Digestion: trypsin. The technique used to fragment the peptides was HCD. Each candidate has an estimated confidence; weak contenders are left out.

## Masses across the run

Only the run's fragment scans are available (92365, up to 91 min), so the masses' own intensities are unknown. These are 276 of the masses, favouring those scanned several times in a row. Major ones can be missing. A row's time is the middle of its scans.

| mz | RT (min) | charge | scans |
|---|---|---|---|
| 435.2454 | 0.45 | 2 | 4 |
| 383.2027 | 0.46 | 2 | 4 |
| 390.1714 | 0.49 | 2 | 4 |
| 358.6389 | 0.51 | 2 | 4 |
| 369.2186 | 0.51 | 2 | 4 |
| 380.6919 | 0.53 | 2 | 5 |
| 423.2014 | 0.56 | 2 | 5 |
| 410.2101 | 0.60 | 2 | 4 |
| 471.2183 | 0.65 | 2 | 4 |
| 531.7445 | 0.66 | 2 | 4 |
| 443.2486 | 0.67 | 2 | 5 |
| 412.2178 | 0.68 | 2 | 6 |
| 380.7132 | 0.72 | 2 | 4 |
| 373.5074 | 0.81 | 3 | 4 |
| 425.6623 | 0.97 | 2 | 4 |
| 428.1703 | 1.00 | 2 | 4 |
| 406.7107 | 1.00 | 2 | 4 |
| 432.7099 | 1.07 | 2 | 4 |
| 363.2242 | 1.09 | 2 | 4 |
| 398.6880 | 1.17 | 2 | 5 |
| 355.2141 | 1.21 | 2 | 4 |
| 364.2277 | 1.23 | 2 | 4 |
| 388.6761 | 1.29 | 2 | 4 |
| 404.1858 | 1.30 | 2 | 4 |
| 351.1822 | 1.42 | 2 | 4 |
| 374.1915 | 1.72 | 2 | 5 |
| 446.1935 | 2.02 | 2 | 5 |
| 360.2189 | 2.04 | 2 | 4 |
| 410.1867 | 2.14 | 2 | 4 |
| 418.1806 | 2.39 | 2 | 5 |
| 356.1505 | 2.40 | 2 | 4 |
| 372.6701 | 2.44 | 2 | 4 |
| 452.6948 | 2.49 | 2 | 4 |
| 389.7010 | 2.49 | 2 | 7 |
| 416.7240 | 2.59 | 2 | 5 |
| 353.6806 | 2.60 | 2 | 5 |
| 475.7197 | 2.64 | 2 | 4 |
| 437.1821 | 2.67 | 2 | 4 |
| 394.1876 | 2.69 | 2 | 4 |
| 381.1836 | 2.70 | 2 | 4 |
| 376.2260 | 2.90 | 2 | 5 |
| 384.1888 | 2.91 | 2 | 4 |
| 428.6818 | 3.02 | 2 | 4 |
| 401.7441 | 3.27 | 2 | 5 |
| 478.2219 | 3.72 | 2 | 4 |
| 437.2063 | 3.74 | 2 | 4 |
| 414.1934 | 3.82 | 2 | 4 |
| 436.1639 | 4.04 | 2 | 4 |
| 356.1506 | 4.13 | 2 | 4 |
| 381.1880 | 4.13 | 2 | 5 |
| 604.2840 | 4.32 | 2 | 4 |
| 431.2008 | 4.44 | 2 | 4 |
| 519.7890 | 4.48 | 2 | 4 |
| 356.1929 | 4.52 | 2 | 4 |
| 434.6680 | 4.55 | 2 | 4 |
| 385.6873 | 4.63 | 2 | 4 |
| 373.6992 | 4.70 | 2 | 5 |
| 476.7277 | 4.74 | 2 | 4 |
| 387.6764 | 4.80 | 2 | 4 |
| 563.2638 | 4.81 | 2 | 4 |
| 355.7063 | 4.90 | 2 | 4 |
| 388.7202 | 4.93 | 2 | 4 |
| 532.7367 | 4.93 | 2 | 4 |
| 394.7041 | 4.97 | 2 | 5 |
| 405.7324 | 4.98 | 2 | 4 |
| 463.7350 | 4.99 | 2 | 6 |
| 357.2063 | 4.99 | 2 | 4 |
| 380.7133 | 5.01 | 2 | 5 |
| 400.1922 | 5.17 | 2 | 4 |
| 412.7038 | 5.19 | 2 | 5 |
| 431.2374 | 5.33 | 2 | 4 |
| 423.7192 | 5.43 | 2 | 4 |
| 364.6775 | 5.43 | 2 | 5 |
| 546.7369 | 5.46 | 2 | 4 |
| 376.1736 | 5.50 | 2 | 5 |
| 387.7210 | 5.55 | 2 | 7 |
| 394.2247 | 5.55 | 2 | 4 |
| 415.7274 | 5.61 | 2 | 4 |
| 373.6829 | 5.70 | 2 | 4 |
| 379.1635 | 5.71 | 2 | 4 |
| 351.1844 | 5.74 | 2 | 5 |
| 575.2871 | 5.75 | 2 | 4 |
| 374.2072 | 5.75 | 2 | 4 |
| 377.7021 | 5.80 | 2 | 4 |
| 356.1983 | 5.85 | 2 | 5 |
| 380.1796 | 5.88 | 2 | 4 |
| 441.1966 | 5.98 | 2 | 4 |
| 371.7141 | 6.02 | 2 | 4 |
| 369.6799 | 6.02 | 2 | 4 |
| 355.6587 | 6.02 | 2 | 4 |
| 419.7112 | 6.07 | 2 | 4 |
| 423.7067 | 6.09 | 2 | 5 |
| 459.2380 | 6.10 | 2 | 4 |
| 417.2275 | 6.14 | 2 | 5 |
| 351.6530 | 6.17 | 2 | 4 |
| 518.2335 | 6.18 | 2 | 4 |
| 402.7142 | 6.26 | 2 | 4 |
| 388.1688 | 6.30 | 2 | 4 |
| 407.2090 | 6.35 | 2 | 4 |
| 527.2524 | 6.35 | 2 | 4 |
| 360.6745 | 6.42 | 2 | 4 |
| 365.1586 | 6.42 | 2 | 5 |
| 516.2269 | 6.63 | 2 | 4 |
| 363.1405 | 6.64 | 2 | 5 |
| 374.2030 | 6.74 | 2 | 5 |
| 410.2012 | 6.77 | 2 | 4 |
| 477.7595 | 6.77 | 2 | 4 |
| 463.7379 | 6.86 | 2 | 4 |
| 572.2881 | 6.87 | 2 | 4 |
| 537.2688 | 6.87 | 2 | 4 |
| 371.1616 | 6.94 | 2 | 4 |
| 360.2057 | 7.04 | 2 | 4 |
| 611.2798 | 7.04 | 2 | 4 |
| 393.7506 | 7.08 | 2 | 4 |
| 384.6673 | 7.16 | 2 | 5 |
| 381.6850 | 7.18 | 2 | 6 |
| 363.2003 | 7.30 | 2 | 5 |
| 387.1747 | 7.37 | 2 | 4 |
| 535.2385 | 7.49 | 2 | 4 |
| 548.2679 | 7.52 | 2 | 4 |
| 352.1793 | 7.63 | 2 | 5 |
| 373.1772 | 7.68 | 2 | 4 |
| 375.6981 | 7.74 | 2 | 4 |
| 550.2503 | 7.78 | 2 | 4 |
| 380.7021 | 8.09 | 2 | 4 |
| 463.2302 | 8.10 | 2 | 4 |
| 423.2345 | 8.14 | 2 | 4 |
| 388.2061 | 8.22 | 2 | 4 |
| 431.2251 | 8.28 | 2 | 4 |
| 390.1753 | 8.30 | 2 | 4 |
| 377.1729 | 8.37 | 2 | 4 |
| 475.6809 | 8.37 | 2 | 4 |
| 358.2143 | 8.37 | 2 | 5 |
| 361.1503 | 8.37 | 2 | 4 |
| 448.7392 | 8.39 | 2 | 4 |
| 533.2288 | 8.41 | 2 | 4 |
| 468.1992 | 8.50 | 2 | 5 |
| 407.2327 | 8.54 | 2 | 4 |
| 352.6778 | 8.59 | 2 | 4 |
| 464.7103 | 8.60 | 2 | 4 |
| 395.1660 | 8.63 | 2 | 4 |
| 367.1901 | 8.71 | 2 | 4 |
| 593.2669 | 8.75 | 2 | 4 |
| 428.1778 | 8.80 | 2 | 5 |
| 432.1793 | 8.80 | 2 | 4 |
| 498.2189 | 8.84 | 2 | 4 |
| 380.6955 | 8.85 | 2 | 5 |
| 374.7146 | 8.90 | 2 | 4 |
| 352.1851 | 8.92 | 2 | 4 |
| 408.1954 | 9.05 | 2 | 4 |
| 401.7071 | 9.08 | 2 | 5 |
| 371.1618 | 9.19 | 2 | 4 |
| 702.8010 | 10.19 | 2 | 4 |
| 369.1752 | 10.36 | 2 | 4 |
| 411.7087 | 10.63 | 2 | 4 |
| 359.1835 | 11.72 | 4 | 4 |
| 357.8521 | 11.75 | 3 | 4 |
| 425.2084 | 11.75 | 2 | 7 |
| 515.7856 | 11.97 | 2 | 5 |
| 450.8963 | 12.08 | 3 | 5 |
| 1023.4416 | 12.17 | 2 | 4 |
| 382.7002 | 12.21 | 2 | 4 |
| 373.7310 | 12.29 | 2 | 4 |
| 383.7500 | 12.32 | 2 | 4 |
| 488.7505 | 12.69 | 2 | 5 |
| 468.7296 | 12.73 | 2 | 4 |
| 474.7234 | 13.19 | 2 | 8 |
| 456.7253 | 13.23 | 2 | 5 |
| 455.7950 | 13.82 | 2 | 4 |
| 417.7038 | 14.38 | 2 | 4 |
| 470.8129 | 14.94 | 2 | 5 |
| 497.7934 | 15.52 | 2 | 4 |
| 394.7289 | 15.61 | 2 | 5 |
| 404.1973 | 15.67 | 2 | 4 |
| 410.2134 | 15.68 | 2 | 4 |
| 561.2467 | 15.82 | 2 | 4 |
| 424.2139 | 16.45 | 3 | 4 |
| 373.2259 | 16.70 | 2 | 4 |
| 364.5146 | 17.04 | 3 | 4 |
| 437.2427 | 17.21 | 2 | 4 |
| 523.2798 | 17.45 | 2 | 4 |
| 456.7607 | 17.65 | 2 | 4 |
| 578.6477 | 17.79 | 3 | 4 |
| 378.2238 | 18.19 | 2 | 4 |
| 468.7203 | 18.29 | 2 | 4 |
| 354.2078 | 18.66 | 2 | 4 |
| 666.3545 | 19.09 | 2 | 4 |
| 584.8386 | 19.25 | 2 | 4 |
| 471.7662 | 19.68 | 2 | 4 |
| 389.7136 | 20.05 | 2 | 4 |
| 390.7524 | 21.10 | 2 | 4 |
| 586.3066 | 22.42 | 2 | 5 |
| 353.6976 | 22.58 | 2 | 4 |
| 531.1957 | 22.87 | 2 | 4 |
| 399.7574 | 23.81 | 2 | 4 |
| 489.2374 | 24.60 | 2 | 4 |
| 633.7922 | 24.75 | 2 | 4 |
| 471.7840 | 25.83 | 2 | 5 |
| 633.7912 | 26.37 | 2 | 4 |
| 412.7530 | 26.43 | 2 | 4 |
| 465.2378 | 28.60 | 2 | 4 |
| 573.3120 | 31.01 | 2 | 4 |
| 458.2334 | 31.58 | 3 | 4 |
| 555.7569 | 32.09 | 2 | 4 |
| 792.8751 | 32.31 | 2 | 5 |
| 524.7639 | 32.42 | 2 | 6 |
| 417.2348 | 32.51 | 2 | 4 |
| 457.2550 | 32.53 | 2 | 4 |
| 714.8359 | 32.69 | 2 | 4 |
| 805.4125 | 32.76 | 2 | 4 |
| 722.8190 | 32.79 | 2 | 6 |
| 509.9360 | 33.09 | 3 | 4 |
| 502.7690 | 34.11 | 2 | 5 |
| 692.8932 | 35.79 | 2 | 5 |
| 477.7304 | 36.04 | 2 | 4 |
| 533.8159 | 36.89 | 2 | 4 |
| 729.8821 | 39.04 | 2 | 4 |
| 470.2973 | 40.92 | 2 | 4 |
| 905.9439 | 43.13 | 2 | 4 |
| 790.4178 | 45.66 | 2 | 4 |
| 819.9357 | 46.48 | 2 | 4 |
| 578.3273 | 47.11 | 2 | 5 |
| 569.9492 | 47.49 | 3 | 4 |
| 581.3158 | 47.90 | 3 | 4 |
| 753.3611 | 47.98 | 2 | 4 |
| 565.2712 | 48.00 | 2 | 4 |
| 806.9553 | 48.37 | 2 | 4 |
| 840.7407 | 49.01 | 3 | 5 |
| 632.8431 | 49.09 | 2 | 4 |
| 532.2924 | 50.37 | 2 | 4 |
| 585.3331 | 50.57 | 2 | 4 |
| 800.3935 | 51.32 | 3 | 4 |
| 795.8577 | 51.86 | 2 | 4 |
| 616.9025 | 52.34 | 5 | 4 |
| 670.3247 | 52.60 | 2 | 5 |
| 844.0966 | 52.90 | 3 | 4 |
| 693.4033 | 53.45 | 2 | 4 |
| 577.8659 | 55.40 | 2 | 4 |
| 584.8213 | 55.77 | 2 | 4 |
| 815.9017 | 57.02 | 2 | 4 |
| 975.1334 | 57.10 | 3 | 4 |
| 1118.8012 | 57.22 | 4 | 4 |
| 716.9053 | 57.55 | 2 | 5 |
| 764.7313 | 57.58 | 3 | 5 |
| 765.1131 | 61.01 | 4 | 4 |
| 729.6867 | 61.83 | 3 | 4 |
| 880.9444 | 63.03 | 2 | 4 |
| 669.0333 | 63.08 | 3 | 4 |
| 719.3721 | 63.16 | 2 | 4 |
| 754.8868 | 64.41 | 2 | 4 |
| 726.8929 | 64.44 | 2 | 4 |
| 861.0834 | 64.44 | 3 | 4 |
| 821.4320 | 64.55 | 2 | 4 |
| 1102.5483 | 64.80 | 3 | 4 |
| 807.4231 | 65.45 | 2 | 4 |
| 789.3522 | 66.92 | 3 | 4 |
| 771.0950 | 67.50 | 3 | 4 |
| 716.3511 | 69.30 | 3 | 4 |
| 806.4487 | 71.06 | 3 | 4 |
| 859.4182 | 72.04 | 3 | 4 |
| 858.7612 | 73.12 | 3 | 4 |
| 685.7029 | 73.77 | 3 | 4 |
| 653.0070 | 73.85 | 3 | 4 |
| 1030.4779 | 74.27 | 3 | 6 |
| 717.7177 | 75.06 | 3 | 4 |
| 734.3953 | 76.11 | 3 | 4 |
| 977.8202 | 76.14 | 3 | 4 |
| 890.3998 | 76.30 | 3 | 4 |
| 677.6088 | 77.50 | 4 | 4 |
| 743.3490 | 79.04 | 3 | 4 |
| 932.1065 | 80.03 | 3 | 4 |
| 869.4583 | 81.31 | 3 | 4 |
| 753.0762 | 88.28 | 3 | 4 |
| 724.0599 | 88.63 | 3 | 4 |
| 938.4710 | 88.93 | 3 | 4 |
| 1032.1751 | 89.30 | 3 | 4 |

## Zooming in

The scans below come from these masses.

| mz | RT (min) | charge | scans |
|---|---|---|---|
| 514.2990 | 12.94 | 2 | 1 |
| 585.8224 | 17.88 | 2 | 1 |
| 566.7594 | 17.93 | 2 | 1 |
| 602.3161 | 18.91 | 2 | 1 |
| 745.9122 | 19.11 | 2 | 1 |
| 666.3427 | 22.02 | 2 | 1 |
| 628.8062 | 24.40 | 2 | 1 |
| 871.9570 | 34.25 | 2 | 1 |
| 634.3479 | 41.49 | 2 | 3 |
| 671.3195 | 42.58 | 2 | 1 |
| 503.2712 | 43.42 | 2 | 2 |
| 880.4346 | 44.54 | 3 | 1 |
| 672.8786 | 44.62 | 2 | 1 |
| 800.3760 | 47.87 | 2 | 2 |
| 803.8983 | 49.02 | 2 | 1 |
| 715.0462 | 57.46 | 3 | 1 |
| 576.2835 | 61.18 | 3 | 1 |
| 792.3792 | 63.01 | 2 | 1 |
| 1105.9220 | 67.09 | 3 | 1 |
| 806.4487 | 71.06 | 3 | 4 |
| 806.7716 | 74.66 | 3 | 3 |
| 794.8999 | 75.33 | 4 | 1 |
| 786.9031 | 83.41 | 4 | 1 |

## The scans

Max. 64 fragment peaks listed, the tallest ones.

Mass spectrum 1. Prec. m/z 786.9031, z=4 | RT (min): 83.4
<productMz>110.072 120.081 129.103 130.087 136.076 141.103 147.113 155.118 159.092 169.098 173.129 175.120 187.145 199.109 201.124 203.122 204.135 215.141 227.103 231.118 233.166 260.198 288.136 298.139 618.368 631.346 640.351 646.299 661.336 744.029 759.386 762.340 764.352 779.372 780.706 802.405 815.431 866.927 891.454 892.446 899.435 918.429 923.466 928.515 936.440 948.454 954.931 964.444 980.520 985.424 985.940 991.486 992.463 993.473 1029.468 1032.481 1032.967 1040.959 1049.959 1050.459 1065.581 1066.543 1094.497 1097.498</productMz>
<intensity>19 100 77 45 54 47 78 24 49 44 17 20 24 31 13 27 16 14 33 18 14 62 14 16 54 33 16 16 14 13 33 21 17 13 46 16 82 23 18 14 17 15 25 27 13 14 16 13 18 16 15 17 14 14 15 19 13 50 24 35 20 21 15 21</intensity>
Rank 1: VMQTWLPASTALLEMMIYHLPSPSTAQK [probable, 90%]
Assigned peaks:
y8	815.431
y1	147.113
y1-H2O	129.103
imm Y	136.076
imm W	159.092
y1-NH3	130.087
y6	631.346
b6	759.386
a2	203.122
y9	928.515
y16++	923.466
y15++	866.927
y10	1065.581
imm H	110.072
b2	231.118
y14++	802.405
b5	646.299

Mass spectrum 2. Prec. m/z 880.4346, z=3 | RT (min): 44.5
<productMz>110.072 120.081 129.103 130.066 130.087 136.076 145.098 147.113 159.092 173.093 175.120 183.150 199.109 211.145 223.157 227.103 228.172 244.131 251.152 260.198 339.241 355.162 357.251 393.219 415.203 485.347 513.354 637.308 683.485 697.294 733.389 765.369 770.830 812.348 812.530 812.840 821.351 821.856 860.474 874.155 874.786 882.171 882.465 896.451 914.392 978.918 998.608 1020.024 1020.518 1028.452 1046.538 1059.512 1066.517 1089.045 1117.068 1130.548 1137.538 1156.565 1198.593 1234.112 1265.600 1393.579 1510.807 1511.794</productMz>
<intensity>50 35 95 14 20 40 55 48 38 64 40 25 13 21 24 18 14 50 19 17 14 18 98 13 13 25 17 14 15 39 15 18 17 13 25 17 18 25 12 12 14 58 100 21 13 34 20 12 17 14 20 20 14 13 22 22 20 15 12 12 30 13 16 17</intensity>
Rank 1: TAAYGHFGRDDSDFTWEVVKPLK [confident, 99%]
Assigned peaks:
y3	357.251
y1-H2O	129.103
b2	173.093
a2	145.098
imm H	110.072
b3	244.131
y1	147.113
imm Y	136.076
b13++	697.294
imm W	159.092
imm F	120.081
b17++	978.918
y7	812.530
y4	485.347
b15++ M+1	821.856
PL-CO internal	183.150
y19++	1117.068
PL internal	211.145
y8	998.608
y1-NH3	130.087
b15++	821.351
y17++ M+1	1020.518
b14++	770.830
y2	260.198
b15-NH3++	812.840
y6	683.485
y3-H2O	339.241
VK internal	228.172
b18++	1028.452
b15-H2O++	812.348
b13	1393.579
b16++	914.392
WEV internal	415.203
y17++	1020.024
y20++	1198.593
y21++	1234.112

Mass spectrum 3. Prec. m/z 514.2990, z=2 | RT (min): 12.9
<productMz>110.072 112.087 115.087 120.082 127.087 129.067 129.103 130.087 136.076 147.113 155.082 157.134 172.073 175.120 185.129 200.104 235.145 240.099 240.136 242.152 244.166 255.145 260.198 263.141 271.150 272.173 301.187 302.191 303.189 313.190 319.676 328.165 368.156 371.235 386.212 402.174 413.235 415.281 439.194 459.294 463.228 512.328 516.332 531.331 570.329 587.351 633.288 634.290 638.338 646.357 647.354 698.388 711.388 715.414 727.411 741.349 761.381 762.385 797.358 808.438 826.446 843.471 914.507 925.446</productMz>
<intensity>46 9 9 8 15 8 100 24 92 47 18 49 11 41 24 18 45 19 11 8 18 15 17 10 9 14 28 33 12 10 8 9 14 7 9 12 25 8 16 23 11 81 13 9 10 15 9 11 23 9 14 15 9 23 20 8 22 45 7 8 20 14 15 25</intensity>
Rank 1: LAQQQAQIK [confident, 99%]
Assigned peaks:
y1-H2O	129.103
a2	157.134
y1	147.113
b2	185.129
y1-NH3	130.087
y4	459.294
y6	715.414
y7-NH3	826.446
y2	260.198
y8	914.507
y6-NH3	698.388
y5	587.351
y7	843.471
b3	313.190
y5-NH3	570.329
AQQ internal	328.165
y3-NH3	371.235

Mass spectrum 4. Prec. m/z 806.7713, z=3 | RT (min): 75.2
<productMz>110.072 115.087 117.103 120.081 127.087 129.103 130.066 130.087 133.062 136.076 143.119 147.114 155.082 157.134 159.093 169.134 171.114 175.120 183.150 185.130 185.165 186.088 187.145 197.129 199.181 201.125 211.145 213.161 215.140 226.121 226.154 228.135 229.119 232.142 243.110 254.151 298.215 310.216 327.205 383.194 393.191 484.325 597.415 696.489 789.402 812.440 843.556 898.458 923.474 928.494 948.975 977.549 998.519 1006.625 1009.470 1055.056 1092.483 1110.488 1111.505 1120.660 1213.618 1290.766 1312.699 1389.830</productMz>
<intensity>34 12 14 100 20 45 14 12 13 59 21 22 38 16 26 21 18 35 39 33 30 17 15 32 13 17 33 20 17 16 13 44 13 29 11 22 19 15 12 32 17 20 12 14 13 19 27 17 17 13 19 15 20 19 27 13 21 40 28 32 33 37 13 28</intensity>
Rank 1: VPIIVTGN[Deamidated]DFSTLYAPLIRDGR [probable, 85%]; alternatively anything else [unlikely, 15%]
Assigned peaks:
imm F	120.081
imm Y	136.076
y1	175.120
b2	197.129
y2	232.142
a2	169.134
y18++	998.519
y17++	948.975
y14++	812.440
y16++	898.458
b3	310.216
y19++	1055.056

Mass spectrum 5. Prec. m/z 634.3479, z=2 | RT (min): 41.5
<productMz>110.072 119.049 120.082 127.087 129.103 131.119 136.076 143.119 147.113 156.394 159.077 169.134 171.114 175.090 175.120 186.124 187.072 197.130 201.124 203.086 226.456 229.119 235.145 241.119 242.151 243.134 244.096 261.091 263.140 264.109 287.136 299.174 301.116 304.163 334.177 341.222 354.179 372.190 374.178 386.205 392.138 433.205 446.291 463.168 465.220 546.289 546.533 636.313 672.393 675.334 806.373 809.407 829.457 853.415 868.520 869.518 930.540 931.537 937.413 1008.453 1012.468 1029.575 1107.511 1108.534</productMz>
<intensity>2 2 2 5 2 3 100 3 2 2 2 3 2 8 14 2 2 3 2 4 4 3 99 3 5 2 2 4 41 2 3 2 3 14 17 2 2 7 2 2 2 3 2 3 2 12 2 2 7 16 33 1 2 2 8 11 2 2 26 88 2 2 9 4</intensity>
Rank 1: GEGGVPVPESVLK [probable, 90%]
Assigned peaks:
y8	868.520
y6	672.393
b4	301.116
b2	187.072
b3	244.096
y4	446.291
y1-H2O	129.103
y1	147.113
a2	159.077

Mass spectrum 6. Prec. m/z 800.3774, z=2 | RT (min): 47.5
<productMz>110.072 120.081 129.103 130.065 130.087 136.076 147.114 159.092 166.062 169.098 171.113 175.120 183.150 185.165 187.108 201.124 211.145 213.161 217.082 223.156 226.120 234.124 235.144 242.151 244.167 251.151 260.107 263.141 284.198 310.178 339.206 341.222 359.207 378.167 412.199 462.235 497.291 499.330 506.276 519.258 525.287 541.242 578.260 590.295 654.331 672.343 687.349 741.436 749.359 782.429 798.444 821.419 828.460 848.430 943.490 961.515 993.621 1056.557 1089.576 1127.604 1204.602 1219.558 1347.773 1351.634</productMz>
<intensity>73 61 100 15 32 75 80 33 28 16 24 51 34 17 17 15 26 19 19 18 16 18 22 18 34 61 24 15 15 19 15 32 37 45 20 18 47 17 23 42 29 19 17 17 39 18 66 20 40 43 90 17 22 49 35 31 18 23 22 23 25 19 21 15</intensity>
Rank 1: FTM[Oxidation]DQLVNEFPSR [confident, 99%]
Assigned peaks:
imm F	120.081
y1	175.120
y7	848.430
y6	749.359
y3	359.207
y8	961.515
y10	1204.602
y4	506.276
y9	1089.576
y11	1351.634

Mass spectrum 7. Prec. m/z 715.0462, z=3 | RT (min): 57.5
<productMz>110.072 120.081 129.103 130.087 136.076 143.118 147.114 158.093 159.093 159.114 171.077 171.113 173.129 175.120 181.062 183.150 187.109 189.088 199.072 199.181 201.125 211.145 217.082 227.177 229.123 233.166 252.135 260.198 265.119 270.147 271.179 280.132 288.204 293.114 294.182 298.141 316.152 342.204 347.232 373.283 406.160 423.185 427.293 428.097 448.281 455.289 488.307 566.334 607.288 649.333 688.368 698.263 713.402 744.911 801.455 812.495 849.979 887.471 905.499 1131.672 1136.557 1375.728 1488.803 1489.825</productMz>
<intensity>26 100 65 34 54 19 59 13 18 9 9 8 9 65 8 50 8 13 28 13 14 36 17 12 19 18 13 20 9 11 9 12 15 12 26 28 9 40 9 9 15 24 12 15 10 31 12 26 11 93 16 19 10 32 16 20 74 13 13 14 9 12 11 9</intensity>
Rank 1: ESVEPLLEDYRPPGITSLK [confident, 99%]
Assigned peaks:
y15++	849.979
y1-H2O	129.103
y1	147.114
imm Y	136.076
y1-NH3	130.087
y13++	744.911
b3-H2O	298.141
b2-H2O	199.072
y10++	566.334
y2	260.198
y8	812.495
b2	217.082
y12++	688.368
y14++	801.455
y16-H2O++	905.499
PPG internal	252.135
a2	189.088
y12	1375.728
y13	1488.803
y4	448.281
y3	347.232
b3	316.152

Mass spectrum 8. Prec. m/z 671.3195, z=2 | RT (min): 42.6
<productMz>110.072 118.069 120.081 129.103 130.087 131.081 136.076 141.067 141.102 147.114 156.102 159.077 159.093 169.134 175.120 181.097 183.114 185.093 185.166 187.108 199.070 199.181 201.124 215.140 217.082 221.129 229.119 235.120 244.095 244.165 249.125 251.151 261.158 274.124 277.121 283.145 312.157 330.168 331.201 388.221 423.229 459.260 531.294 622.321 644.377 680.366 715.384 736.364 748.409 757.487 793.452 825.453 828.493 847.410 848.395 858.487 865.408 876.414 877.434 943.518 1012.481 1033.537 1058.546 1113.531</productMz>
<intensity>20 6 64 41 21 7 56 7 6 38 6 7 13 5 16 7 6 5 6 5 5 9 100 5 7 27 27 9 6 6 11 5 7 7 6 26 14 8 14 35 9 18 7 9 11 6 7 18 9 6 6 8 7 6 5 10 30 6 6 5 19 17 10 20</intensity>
Rank 1: DITFENYAGPSK [confident, 99%]
Assigned peaks:
a2	201.124
imm F	120.081
imm Y	136.076
y1-H2O	129.103
y1	147.114
y4	388.221
y8	865.408
TF-CO internal	221.129
b2	229.119
y1-NH3	130.087
y10	1113.531
y9	1012.481
y5	459.260
y7	736.364
y3	331.201
b3-H2O	312.157
TF internal	249.125
y6	622.321
b3	330.168
EN internal	244.095
FE internal	277.121
IT internal	215.140
PS internal	185.093

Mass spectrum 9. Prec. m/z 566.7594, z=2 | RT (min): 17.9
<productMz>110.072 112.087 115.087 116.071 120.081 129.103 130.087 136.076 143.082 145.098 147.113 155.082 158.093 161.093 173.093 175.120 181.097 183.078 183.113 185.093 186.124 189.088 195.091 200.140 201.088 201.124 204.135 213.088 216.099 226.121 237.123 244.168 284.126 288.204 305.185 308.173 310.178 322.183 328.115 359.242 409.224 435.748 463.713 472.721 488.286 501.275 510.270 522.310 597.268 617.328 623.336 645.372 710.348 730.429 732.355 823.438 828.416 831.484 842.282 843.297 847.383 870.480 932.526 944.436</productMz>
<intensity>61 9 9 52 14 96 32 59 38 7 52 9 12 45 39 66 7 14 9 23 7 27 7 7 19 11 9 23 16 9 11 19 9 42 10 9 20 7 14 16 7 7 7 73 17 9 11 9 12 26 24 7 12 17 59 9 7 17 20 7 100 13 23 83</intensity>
Rank 1: STPDDEEALR [confident, 99%]
Assigned peaks:
y7	847.383
y8	944.436
y8++	472.721
y1	175.120
y6	732.355
a2	161.093
y2	288.204
b2	189.088
y5	617.328
y4	488.286
y3	359.242
PDD internal	328.115
y1-NH3	158.093
imm R-NH3	112.087
y8-H2O++	463.713

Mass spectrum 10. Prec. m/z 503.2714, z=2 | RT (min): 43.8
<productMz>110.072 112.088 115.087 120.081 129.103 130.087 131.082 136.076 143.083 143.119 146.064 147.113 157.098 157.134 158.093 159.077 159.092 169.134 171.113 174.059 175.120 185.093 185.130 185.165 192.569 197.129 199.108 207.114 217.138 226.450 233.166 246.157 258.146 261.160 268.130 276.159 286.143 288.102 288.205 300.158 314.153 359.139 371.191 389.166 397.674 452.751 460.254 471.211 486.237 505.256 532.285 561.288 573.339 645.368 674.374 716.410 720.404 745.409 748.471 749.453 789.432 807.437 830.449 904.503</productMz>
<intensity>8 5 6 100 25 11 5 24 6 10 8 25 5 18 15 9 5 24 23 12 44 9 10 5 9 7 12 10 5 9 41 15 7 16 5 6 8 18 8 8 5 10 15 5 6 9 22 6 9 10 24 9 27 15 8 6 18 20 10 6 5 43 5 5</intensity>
Rank 1: TPSFLGLDR [confident, 99%]
Assigned peaks:
imm F	120.081
y1	175.120
y7	807.437
y5	573.339
a2	171.113
y4	460.254
y6	720.404
y1-NH3	158.093
b2	199.108
y8++	452.751
b3	286.143
a3	258.146
b7	716.410
y8	904.503
imm R-NH3	112.088
b3-H2O	268.130
y7-H2O	789.432

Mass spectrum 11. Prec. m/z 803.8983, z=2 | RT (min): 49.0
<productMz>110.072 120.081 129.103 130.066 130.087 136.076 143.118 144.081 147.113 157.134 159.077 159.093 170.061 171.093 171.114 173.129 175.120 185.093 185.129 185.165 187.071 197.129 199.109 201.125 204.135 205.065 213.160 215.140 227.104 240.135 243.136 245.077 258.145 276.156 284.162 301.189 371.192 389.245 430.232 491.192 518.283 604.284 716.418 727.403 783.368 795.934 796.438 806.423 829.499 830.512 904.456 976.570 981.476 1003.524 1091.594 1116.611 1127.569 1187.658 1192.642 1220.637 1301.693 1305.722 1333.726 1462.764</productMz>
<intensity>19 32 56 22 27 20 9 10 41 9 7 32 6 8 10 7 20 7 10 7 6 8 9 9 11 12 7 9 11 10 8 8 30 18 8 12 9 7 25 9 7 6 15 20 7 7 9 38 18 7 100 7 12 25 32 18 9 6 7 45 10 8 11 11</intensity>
Rank 1: M[Oxidation]GTNALVPGFEEGIR [confident, 99%]
Assigned peaks:
y8	904.456
imm F	120.081
y9	1003.524
y1	175.120
y10	1116.611
b2	205.065
y12	1301.693
b5	491.192
b8-NH3	783.368
y11	1187.658
b6	604.284

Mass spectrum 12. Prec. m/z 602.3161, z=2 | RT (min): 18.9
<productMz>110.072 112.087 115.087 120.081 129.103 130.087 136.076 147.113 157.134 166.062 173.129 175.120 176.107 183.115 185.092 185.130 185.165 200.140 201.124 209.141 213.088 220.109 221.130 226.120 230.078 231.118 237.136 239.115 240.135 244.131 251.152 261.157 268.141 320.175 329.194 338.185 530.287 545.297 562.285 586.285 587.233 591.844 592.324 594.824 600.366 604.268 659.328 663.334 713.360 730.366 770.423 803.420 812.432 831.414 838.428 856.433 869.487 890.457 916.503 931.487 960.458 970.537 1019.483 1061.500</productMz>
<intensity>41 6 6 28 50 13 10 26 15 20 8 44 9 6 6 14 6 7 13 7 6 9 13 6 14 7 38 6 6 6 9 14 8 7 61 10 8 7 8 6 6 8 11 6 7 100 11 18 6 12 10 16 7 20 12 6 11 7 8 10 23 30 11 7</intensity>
Rank 1: LAENITTEQGK [probable, 90%]
Assigned peaks:
y1-H2O	129.103
y1	147.113
y6	663.334
a2	157.134
b2	185.130
y1-NH3	130.087
y5	562.285
y8	890.457

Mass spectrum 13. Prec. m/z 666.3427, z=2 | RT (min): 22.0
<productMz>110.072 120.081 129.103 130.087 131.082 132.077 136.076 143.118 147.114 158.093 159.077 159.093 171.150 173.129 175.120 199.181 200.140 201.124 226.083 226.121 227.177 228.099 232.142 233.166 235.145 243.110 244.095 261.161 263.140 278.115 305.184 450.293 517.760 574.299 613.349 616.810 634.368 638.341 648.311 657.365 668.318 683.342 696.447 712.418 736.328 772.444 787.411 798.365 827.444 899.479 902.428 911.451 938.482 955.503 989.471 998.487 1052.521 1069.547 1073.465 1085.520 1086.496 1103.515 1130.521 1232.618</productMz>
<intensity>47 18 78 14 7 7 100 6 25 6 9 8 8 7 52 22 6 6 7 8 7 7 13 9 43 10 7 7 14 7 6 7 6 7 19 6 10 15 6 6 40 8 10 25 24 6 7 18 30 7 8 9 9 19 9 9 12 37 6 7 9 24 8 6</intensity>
Rank 1: VYNQDVYFKR [confident, 99%]
Assigned peaks:
imm Y	136.076
y1	175.120
a2	235.145
y8	1069.547
y6	827.444
y5	712.418
y7	955.503
y4	613.349
imm F	120.081
b2	263.140
y8-NH3	1052.521
y7-NH3	938.482
y1-NH3	158.093
y9	1232.618
y9++	616.810
Likely interfering peptide: IINSDNVQEAAR/2 at m/z 665.34, with b2 227.177, y5 574.299, y7 787.411, y9 989.471, y10 1103.515

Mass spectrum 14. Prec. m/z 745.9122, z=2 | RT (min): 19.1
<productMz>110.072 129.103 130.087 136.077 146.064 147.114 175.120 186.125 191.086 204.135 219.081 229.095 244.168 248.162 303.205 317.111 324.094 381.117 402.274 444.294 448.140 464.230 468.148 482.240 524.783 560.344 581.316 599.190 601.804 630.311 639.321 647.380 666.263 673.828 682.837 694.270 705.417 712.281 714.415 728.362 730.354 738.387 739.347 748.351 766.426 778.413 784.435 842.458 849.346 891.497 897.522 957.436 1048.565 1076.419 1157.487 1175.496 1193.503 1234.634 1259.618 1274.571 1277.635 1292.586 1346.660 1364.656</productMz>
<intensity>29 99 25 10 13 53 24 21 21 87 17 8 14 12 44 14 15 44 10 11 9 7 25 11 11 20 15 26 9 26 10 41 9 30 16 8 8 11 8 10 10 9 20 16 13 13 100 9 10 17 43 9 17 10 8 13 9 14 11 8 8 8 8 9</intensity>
Rank 1: KKDDILSSSIQTR [probable, 90%]
Assigned peaks:
y1	175.120
y8	891.497
y11	1234.634
y7	778.413

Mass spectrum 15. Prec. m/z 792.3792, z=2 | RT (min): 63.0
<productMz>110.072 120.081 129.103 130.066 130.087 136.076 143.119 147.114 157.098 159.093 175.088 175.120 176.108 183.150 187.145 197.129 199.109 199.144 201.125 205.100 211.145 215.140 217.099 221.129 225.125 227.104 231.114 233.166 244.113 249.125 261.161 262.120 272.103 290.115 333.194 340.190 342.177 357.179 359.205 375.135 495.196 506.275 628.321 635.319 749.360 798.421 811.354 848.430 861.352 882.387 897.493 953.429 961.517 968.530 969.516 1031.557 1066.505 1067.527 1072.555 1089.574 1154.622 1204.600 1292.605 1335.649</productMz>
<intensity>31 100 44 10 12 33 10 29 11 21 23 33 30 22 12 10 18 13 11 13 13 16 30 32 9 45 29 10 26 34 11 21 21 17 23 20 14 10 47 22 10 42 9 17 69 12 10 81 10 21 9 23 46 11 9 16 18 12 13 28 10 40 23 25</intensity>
Relative to scan 6, the neutral mass is about 16.00 Da lighter. Shared peaks include scan 6's y1, y3, y4, y6, y7, y8, y9 and y10. Moved by the same mass: that scan's y11 to 1335.649.
Rank 1: FTMDQLVNEFPSR [confident, 99%]
Assigned peaks:
imm F	120.081
y7	848.430
y6	749.360
y3	359.205
y8	961.517
y4	506.275
y10	1204.600
b2	249.125
y1	175.120
a2	221.129
b2-H2O	231.114
y9	1089.574
y11	1335.649
MDQ internal	375.135
y5	635.319
y3-NH3	342.177
y9-NH3	1072.555
DQL internal	357.179
b4	495.196

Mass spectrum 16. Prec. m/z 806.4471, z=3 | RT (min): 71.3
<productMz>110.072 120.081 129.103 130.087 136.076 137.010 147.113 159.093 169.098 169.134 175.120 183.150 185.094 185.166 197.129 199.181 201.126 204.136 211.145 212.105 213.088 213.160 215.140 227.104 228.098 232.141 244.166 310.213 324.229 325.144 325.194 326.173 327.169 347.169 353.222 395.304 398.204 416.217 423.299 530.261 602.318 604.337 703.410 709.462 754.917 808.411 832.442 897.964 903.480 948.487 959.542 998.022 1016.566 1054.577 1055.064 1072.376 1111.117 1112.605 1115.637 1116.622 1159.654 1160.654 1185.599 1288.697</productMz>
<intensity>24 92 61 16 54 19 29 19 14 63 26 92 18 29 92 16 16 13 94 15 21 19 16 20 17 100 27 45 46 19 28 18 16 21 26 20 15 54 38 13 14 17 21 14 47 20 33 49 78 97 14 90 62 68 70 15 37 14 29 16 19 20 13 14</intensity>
Against scan 4, this peptide measures about 0.97 Da lighter. Shared peaks include that scan's b2, b3, y1 and y2. Moved by the same mass, divided by the ion's charge: that scan's y16++ to 897.964, y17++ to 948.487, y18++ to 998.022.
Rank 1: VPIIVTGNDFSTLYAPLIRDGR [probable, 90%]
Assigned peaks:
y2	232.141
y17++	948.487
PI internal	211.145
imm F	120.081
PI-CO internal	183.150
b2	197.129
y18++	998.022
a2	169.134
imm Y	136.076
y16++	897.964
y13++	754.917
PII internal	324.229
b3	310.213
b4	423.299
y20++	1111.117
IV-CO internal	185.166
y1	175.120
y3	347.169
a4	395.304
IV internal	213.160
VT internal	201.126
TL internal	215.140
AP internal	169.098
Likely interfering peptide: DPLESIDSGLLVVEK/2 at m/z 807.44, with y1 147.113, b2 213.088, b3 326.173, y9 959.542, y11 1159.654, y12 1288.697

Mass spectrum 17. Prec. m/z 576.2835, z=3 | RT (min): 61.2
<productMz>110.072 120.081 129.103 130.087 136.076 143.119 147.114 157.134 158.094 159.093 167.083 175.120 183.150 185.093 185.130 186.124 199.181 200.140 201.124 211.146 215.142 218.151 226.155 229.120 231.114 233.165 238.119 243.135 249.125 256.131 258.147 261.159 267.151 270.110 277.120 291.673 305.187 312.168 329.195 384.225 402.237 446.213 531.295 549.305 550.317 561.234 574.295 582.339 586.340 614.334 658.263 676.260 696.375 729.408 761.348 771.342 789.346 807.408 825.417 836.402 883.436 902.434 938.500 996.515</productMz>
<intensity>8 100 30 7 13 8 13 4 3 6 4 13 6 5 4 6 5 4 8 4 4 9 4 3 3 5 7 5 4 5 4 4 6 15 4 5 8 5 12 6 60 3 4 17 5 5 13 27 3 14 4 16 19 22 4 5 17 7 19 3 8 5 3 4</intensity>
Rank 1: GKMEDDLLEFFPSAK [confident, 99%]
Assigned peaks:
imm F	120.081
y4	402.237
y1-H2O	129.103
y6	696.375
y7	825.417
b7	789.346
y5	549.305
b6	676.260
y1	147.114
y2	218.151
y2-NH3	201.124
y3	305.187
y7-H2O	807.408
y1-NH3	130.087
PSA-H2O internal	238.119
b2	186.124
y4-H2O	384.225
b5	561.234
b7-H2O	771.342
LE internal	243.135
PSA internal	256.131
PS internal	185.093
b8	902.434
LE-CO internal	215.142
EF-CO internal	249.125
y2-H2O	200.140
EF internal	277.120
y5-H2O	531.295
a7	761.348
PS-H2O internal	167.083
DL internal	229.120
b4	446.213
y8	938.500

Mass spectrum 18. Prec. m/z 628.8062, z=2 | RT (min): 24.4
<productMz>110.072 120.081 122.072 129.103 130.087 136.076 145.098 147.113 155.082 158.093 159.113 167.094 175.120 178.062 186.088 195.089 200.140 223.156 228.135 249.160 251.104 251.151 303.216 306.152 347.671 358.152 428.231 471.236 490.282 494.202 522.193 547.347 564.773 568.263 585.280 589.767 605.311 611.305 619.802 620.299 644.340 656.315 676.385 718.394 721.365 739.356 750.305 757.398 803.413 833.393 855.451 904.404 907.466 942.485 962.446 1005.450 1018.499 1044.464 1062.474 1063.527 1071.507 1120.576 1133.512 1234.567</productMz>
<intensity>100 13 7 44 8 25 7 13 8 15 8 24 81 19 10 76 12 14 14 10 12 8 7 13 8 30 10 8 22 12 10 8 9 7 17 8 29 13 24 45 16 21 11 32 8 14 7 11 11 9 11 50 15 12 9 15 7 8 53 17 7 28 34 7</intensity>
Rank 1: QGESHLDAMLR [confident, 99%]
Assigned peaks:
imm H	110.072
y1	175.120
parent-NH3++	620.299
y6	718.394
y5	605.311
parent-H2O++	619.802
y4	490.282
a2	158.093
y8	942.485
y7	855.451
b5-NH3	522.193
y7++	428.231
b2	186.088
y10++	564.773
b7-NH3	750.305

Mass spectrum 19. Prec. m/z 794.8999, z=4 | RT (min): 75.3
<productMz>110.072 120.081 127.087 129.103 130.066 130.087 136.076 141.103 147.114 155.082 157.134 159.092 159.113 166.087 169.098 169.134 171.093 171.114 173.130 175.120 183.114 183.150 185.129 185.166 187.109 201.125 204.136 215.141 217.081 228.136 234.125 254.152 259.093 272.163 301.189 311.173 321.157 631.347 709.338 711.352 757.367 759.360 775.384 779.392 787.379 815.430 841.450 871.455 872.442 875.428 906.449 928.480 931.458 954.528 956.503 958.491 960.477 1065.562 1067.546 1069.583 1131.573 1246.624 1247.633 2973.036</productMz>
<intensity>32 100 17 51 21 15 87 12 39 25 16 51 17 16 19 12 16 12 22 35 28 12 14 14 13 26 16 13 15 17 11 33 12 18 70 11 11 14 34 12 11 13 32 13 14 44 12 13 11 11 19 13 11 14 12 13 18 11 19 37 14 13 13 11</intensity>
Rank 1: VM[Oxidation]QTWLPASTALLEMM[Oxidation]IYHLPSPSTAQK [possible, 45%]; alternatively VM[Oxidation]QTWLPASTALLEM[Oxidation]MIYHLPSPSTAQK [possible, 40%]
Assigned peaks (first sequence):
imm Y	136.076
y1-H2O	129.103
imm W	159.092
y8	815.430
y1	147.114
imm H	110.072
b6	775.384
b2-CH4SO	183.114
y1-NH3	130.087
y6	631.347
b10	1131.573
y10	1065.562
y16++	931.458
b6-H2O	757.367
b3-CH4SO	311.173
b7	872.442

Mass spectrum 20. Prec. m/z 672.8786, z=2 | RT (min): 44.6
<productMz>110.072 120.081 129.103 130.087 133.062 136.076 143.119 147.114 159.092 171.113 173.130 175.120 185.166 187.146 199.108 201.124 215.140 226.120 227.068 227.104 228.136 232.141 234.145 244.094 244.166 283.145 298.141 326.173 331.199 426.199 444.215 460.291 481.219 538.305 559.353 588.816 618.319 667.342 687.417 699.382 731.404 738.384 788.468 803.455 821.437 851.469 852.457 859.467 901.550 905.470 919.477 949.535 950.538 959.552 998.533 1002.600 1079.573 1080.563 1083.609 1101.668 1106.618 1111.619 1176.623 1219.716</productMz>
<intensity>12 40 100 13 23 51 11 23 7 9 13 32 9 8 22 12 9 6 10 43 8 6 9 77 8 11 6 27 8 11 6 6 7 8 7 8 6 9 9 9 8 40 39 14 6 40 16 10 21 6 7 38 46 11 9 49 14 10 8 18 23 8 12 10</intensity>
Rank 1: DQVTITQVTIAR [confident, 99%]
Assigned peaks:
b2	244.094
y9	1002.600
y7	788.468
y1	175.120
y8	901.550
y10	1101.668
b4-H2O	426.199
b2-NH3	227.068
y6	687.417
y5	559.353
b4	444.215
y4	460.291

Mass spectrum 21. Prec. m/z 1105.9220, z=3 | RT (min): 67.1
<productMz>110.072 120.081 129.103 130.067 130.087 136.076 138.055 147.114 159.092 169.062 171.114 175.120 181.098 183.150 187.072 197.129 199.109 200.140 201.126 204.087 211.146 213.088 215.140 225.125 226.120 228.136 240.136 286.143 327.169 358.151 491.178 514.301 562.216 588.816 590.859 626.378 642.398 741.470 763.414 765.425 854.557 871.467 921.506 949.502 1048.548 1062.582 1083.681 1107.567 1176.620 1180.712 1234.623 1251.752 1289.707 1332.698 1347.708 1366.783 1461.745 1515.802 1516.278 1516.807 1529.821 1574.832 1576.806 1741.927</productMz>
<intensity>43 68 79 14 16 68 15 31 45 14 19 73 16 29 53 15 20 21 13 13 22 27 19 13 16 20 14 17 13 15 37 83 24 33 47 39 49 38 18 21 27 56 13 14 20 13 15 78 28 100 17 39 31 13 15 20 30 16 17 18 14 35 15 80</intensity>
Rank 1: EGVPTAVSHGLWLNIPDYDAPTQLVKPLER [confident, 99%]
Assigned peaks:
y10	1180.712
y4	514.301
y15	1741.927
y1	175.120
imm Y	136.076
y15++	871.467
b2	187.072
y5	642.398
y10++	590.859
imm W	159.092
imm H	110.072
y11++	626.378
y11	1251.752
y6	741.470
PDYD internal	491.178
b15	1574.832
b14	1461.745
IP-CO internal	183.150
PD internal	213.088
y7	854.557
PDYDA internal	562.216
IP internal	211.146
LN-CO internal	200.140
y13++	765.425
y12	1366.783
PT internal	199.109
b11	1048.548
LN internal	228.136
AV internal	171.114
b3	286.143
b12	1234.623
y27++	1515.802
PT-H2O internal	181.098
VP internal	197.129
b13	1347.708
b2-H2O	169.062
y13	1529.821
PTQ internal	327.169

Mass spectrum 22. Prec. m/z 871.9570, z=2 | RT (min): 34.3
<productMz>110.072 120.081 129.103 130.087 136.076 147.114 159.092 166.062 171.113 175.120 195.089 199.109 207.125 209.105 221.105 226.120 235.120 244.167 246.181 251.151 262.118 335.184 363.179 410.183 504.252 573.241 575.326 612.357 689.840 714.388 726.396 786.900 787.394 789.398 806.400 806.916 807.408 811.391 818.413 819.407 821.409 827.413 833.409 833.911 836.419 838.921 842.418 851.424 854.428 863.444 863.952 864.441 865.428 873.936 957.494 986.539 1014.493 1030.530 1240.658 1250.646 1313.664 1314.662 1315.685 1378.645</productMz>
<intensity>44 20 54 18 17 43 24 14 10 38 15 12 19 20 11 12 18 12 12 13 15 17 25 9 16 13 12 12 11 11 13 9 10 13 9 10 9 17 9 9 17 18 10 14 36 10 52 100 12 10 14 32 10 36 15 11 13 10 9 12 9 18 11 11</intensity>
Rank 1: SGQHYIASGLPTEAALK [probable, 90%]
Assigned peaks:
y1-H2O	129.103
imm H	110.072
y1	147.114
y1-NH3	130.087
imm Y	136.076
parent-NH3++ M+1	863.952
b10	1014.493
b5	573.241
y10	986.539
parent-NH3++	863.444
b4	410.183

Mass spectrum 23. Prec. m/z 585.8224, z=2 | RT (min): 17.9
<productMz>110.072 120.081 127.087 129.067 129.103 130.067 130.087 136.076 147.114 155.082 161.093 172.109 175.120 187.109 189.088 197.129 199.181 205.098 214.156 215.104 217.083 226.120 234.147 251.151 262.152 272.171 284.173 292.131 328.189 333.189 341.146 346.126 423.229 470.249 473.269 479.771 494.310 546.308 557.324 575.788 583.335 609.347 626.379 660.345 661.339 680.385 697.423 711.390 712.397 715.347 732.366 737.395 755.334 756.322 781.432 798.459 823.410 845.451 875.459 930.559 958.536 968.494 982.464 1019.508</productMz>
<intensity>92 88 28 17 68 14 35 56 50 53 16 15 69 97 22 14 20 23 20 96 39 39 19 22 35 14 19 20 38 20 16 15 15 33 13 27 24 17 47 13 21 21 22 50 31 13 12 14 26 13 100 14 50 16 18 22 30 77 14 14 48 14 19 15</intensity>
Rank 1: GPAFTAPTRPR [confident, 99%]
Assigned peaks:
imm F	120.081
y1	175.120
b2	155.082
b3	226.120
a2	127.087
y7	798.459
y5	626.379
y5-NH3	609.347
y7-NH3	781.432
y2	272.171
y6-NH3	680.385
y8++	473.269

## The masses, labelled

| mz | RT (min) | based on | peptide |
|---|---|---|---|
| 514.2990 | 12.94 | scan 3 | LAQQQAQIK |
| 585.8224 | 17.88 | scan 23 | GPAFTAPTRPR |
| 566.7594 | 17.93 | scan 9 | STPDDEEALR |
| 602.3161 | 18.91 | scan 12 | LAENITTEQGK |
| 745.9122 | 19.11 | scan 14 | KKDDILSSSIQTR |
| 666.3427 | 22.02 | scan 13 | VYNQDVYFKR |
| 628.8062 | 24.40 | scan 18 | QGESHLDAMLR |
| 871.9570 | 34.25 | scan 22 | SGQHYIASGLPTEAALK |
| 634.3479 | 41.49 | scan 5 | GEGGVPVPESVLK |
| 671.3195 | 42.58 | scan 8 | DITFENYAGPSK |
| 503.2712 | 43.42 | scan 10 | TPSFLGLDR |
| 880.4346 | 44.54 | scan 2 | TAAYGHFGRDDSDFTWEVVKPLK |
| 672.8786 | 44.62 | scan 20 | DQVTITQVTIAR |
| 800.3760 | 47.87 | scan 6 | FTM[Oxidation]DQLVNEFPSR |
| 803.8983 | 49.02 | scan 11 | M[Oxidation]GTNALVPGFEEGIR |
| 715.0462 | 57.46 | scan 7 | ESVEPLLEDYRPPGITSLK |
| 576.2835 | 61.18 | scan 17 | GKMEDDLLEFFPSAK |
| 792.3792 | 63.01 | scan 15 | FTMDQLVNEFPSR |
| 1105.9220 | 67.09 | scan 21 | EGVPTAVSHGLWLNIPDYDAPTQLVKPLER |
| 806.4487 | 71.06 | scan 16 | VPIIVTGNDFSTLYAPLIRDGR |
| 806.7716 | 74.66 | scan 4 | VPIIVTGN[Deamidated]DFSTLYAPLIRDGR |
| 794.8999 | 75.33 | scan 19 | VM[Oxidation]QTWLPASTALLEMM[Oxidation]IYHLPSPSTAQK (site uncertain) |
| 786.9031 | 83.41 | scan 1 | VMQTWLPASTALLEMMIYHLPSPSTAQK |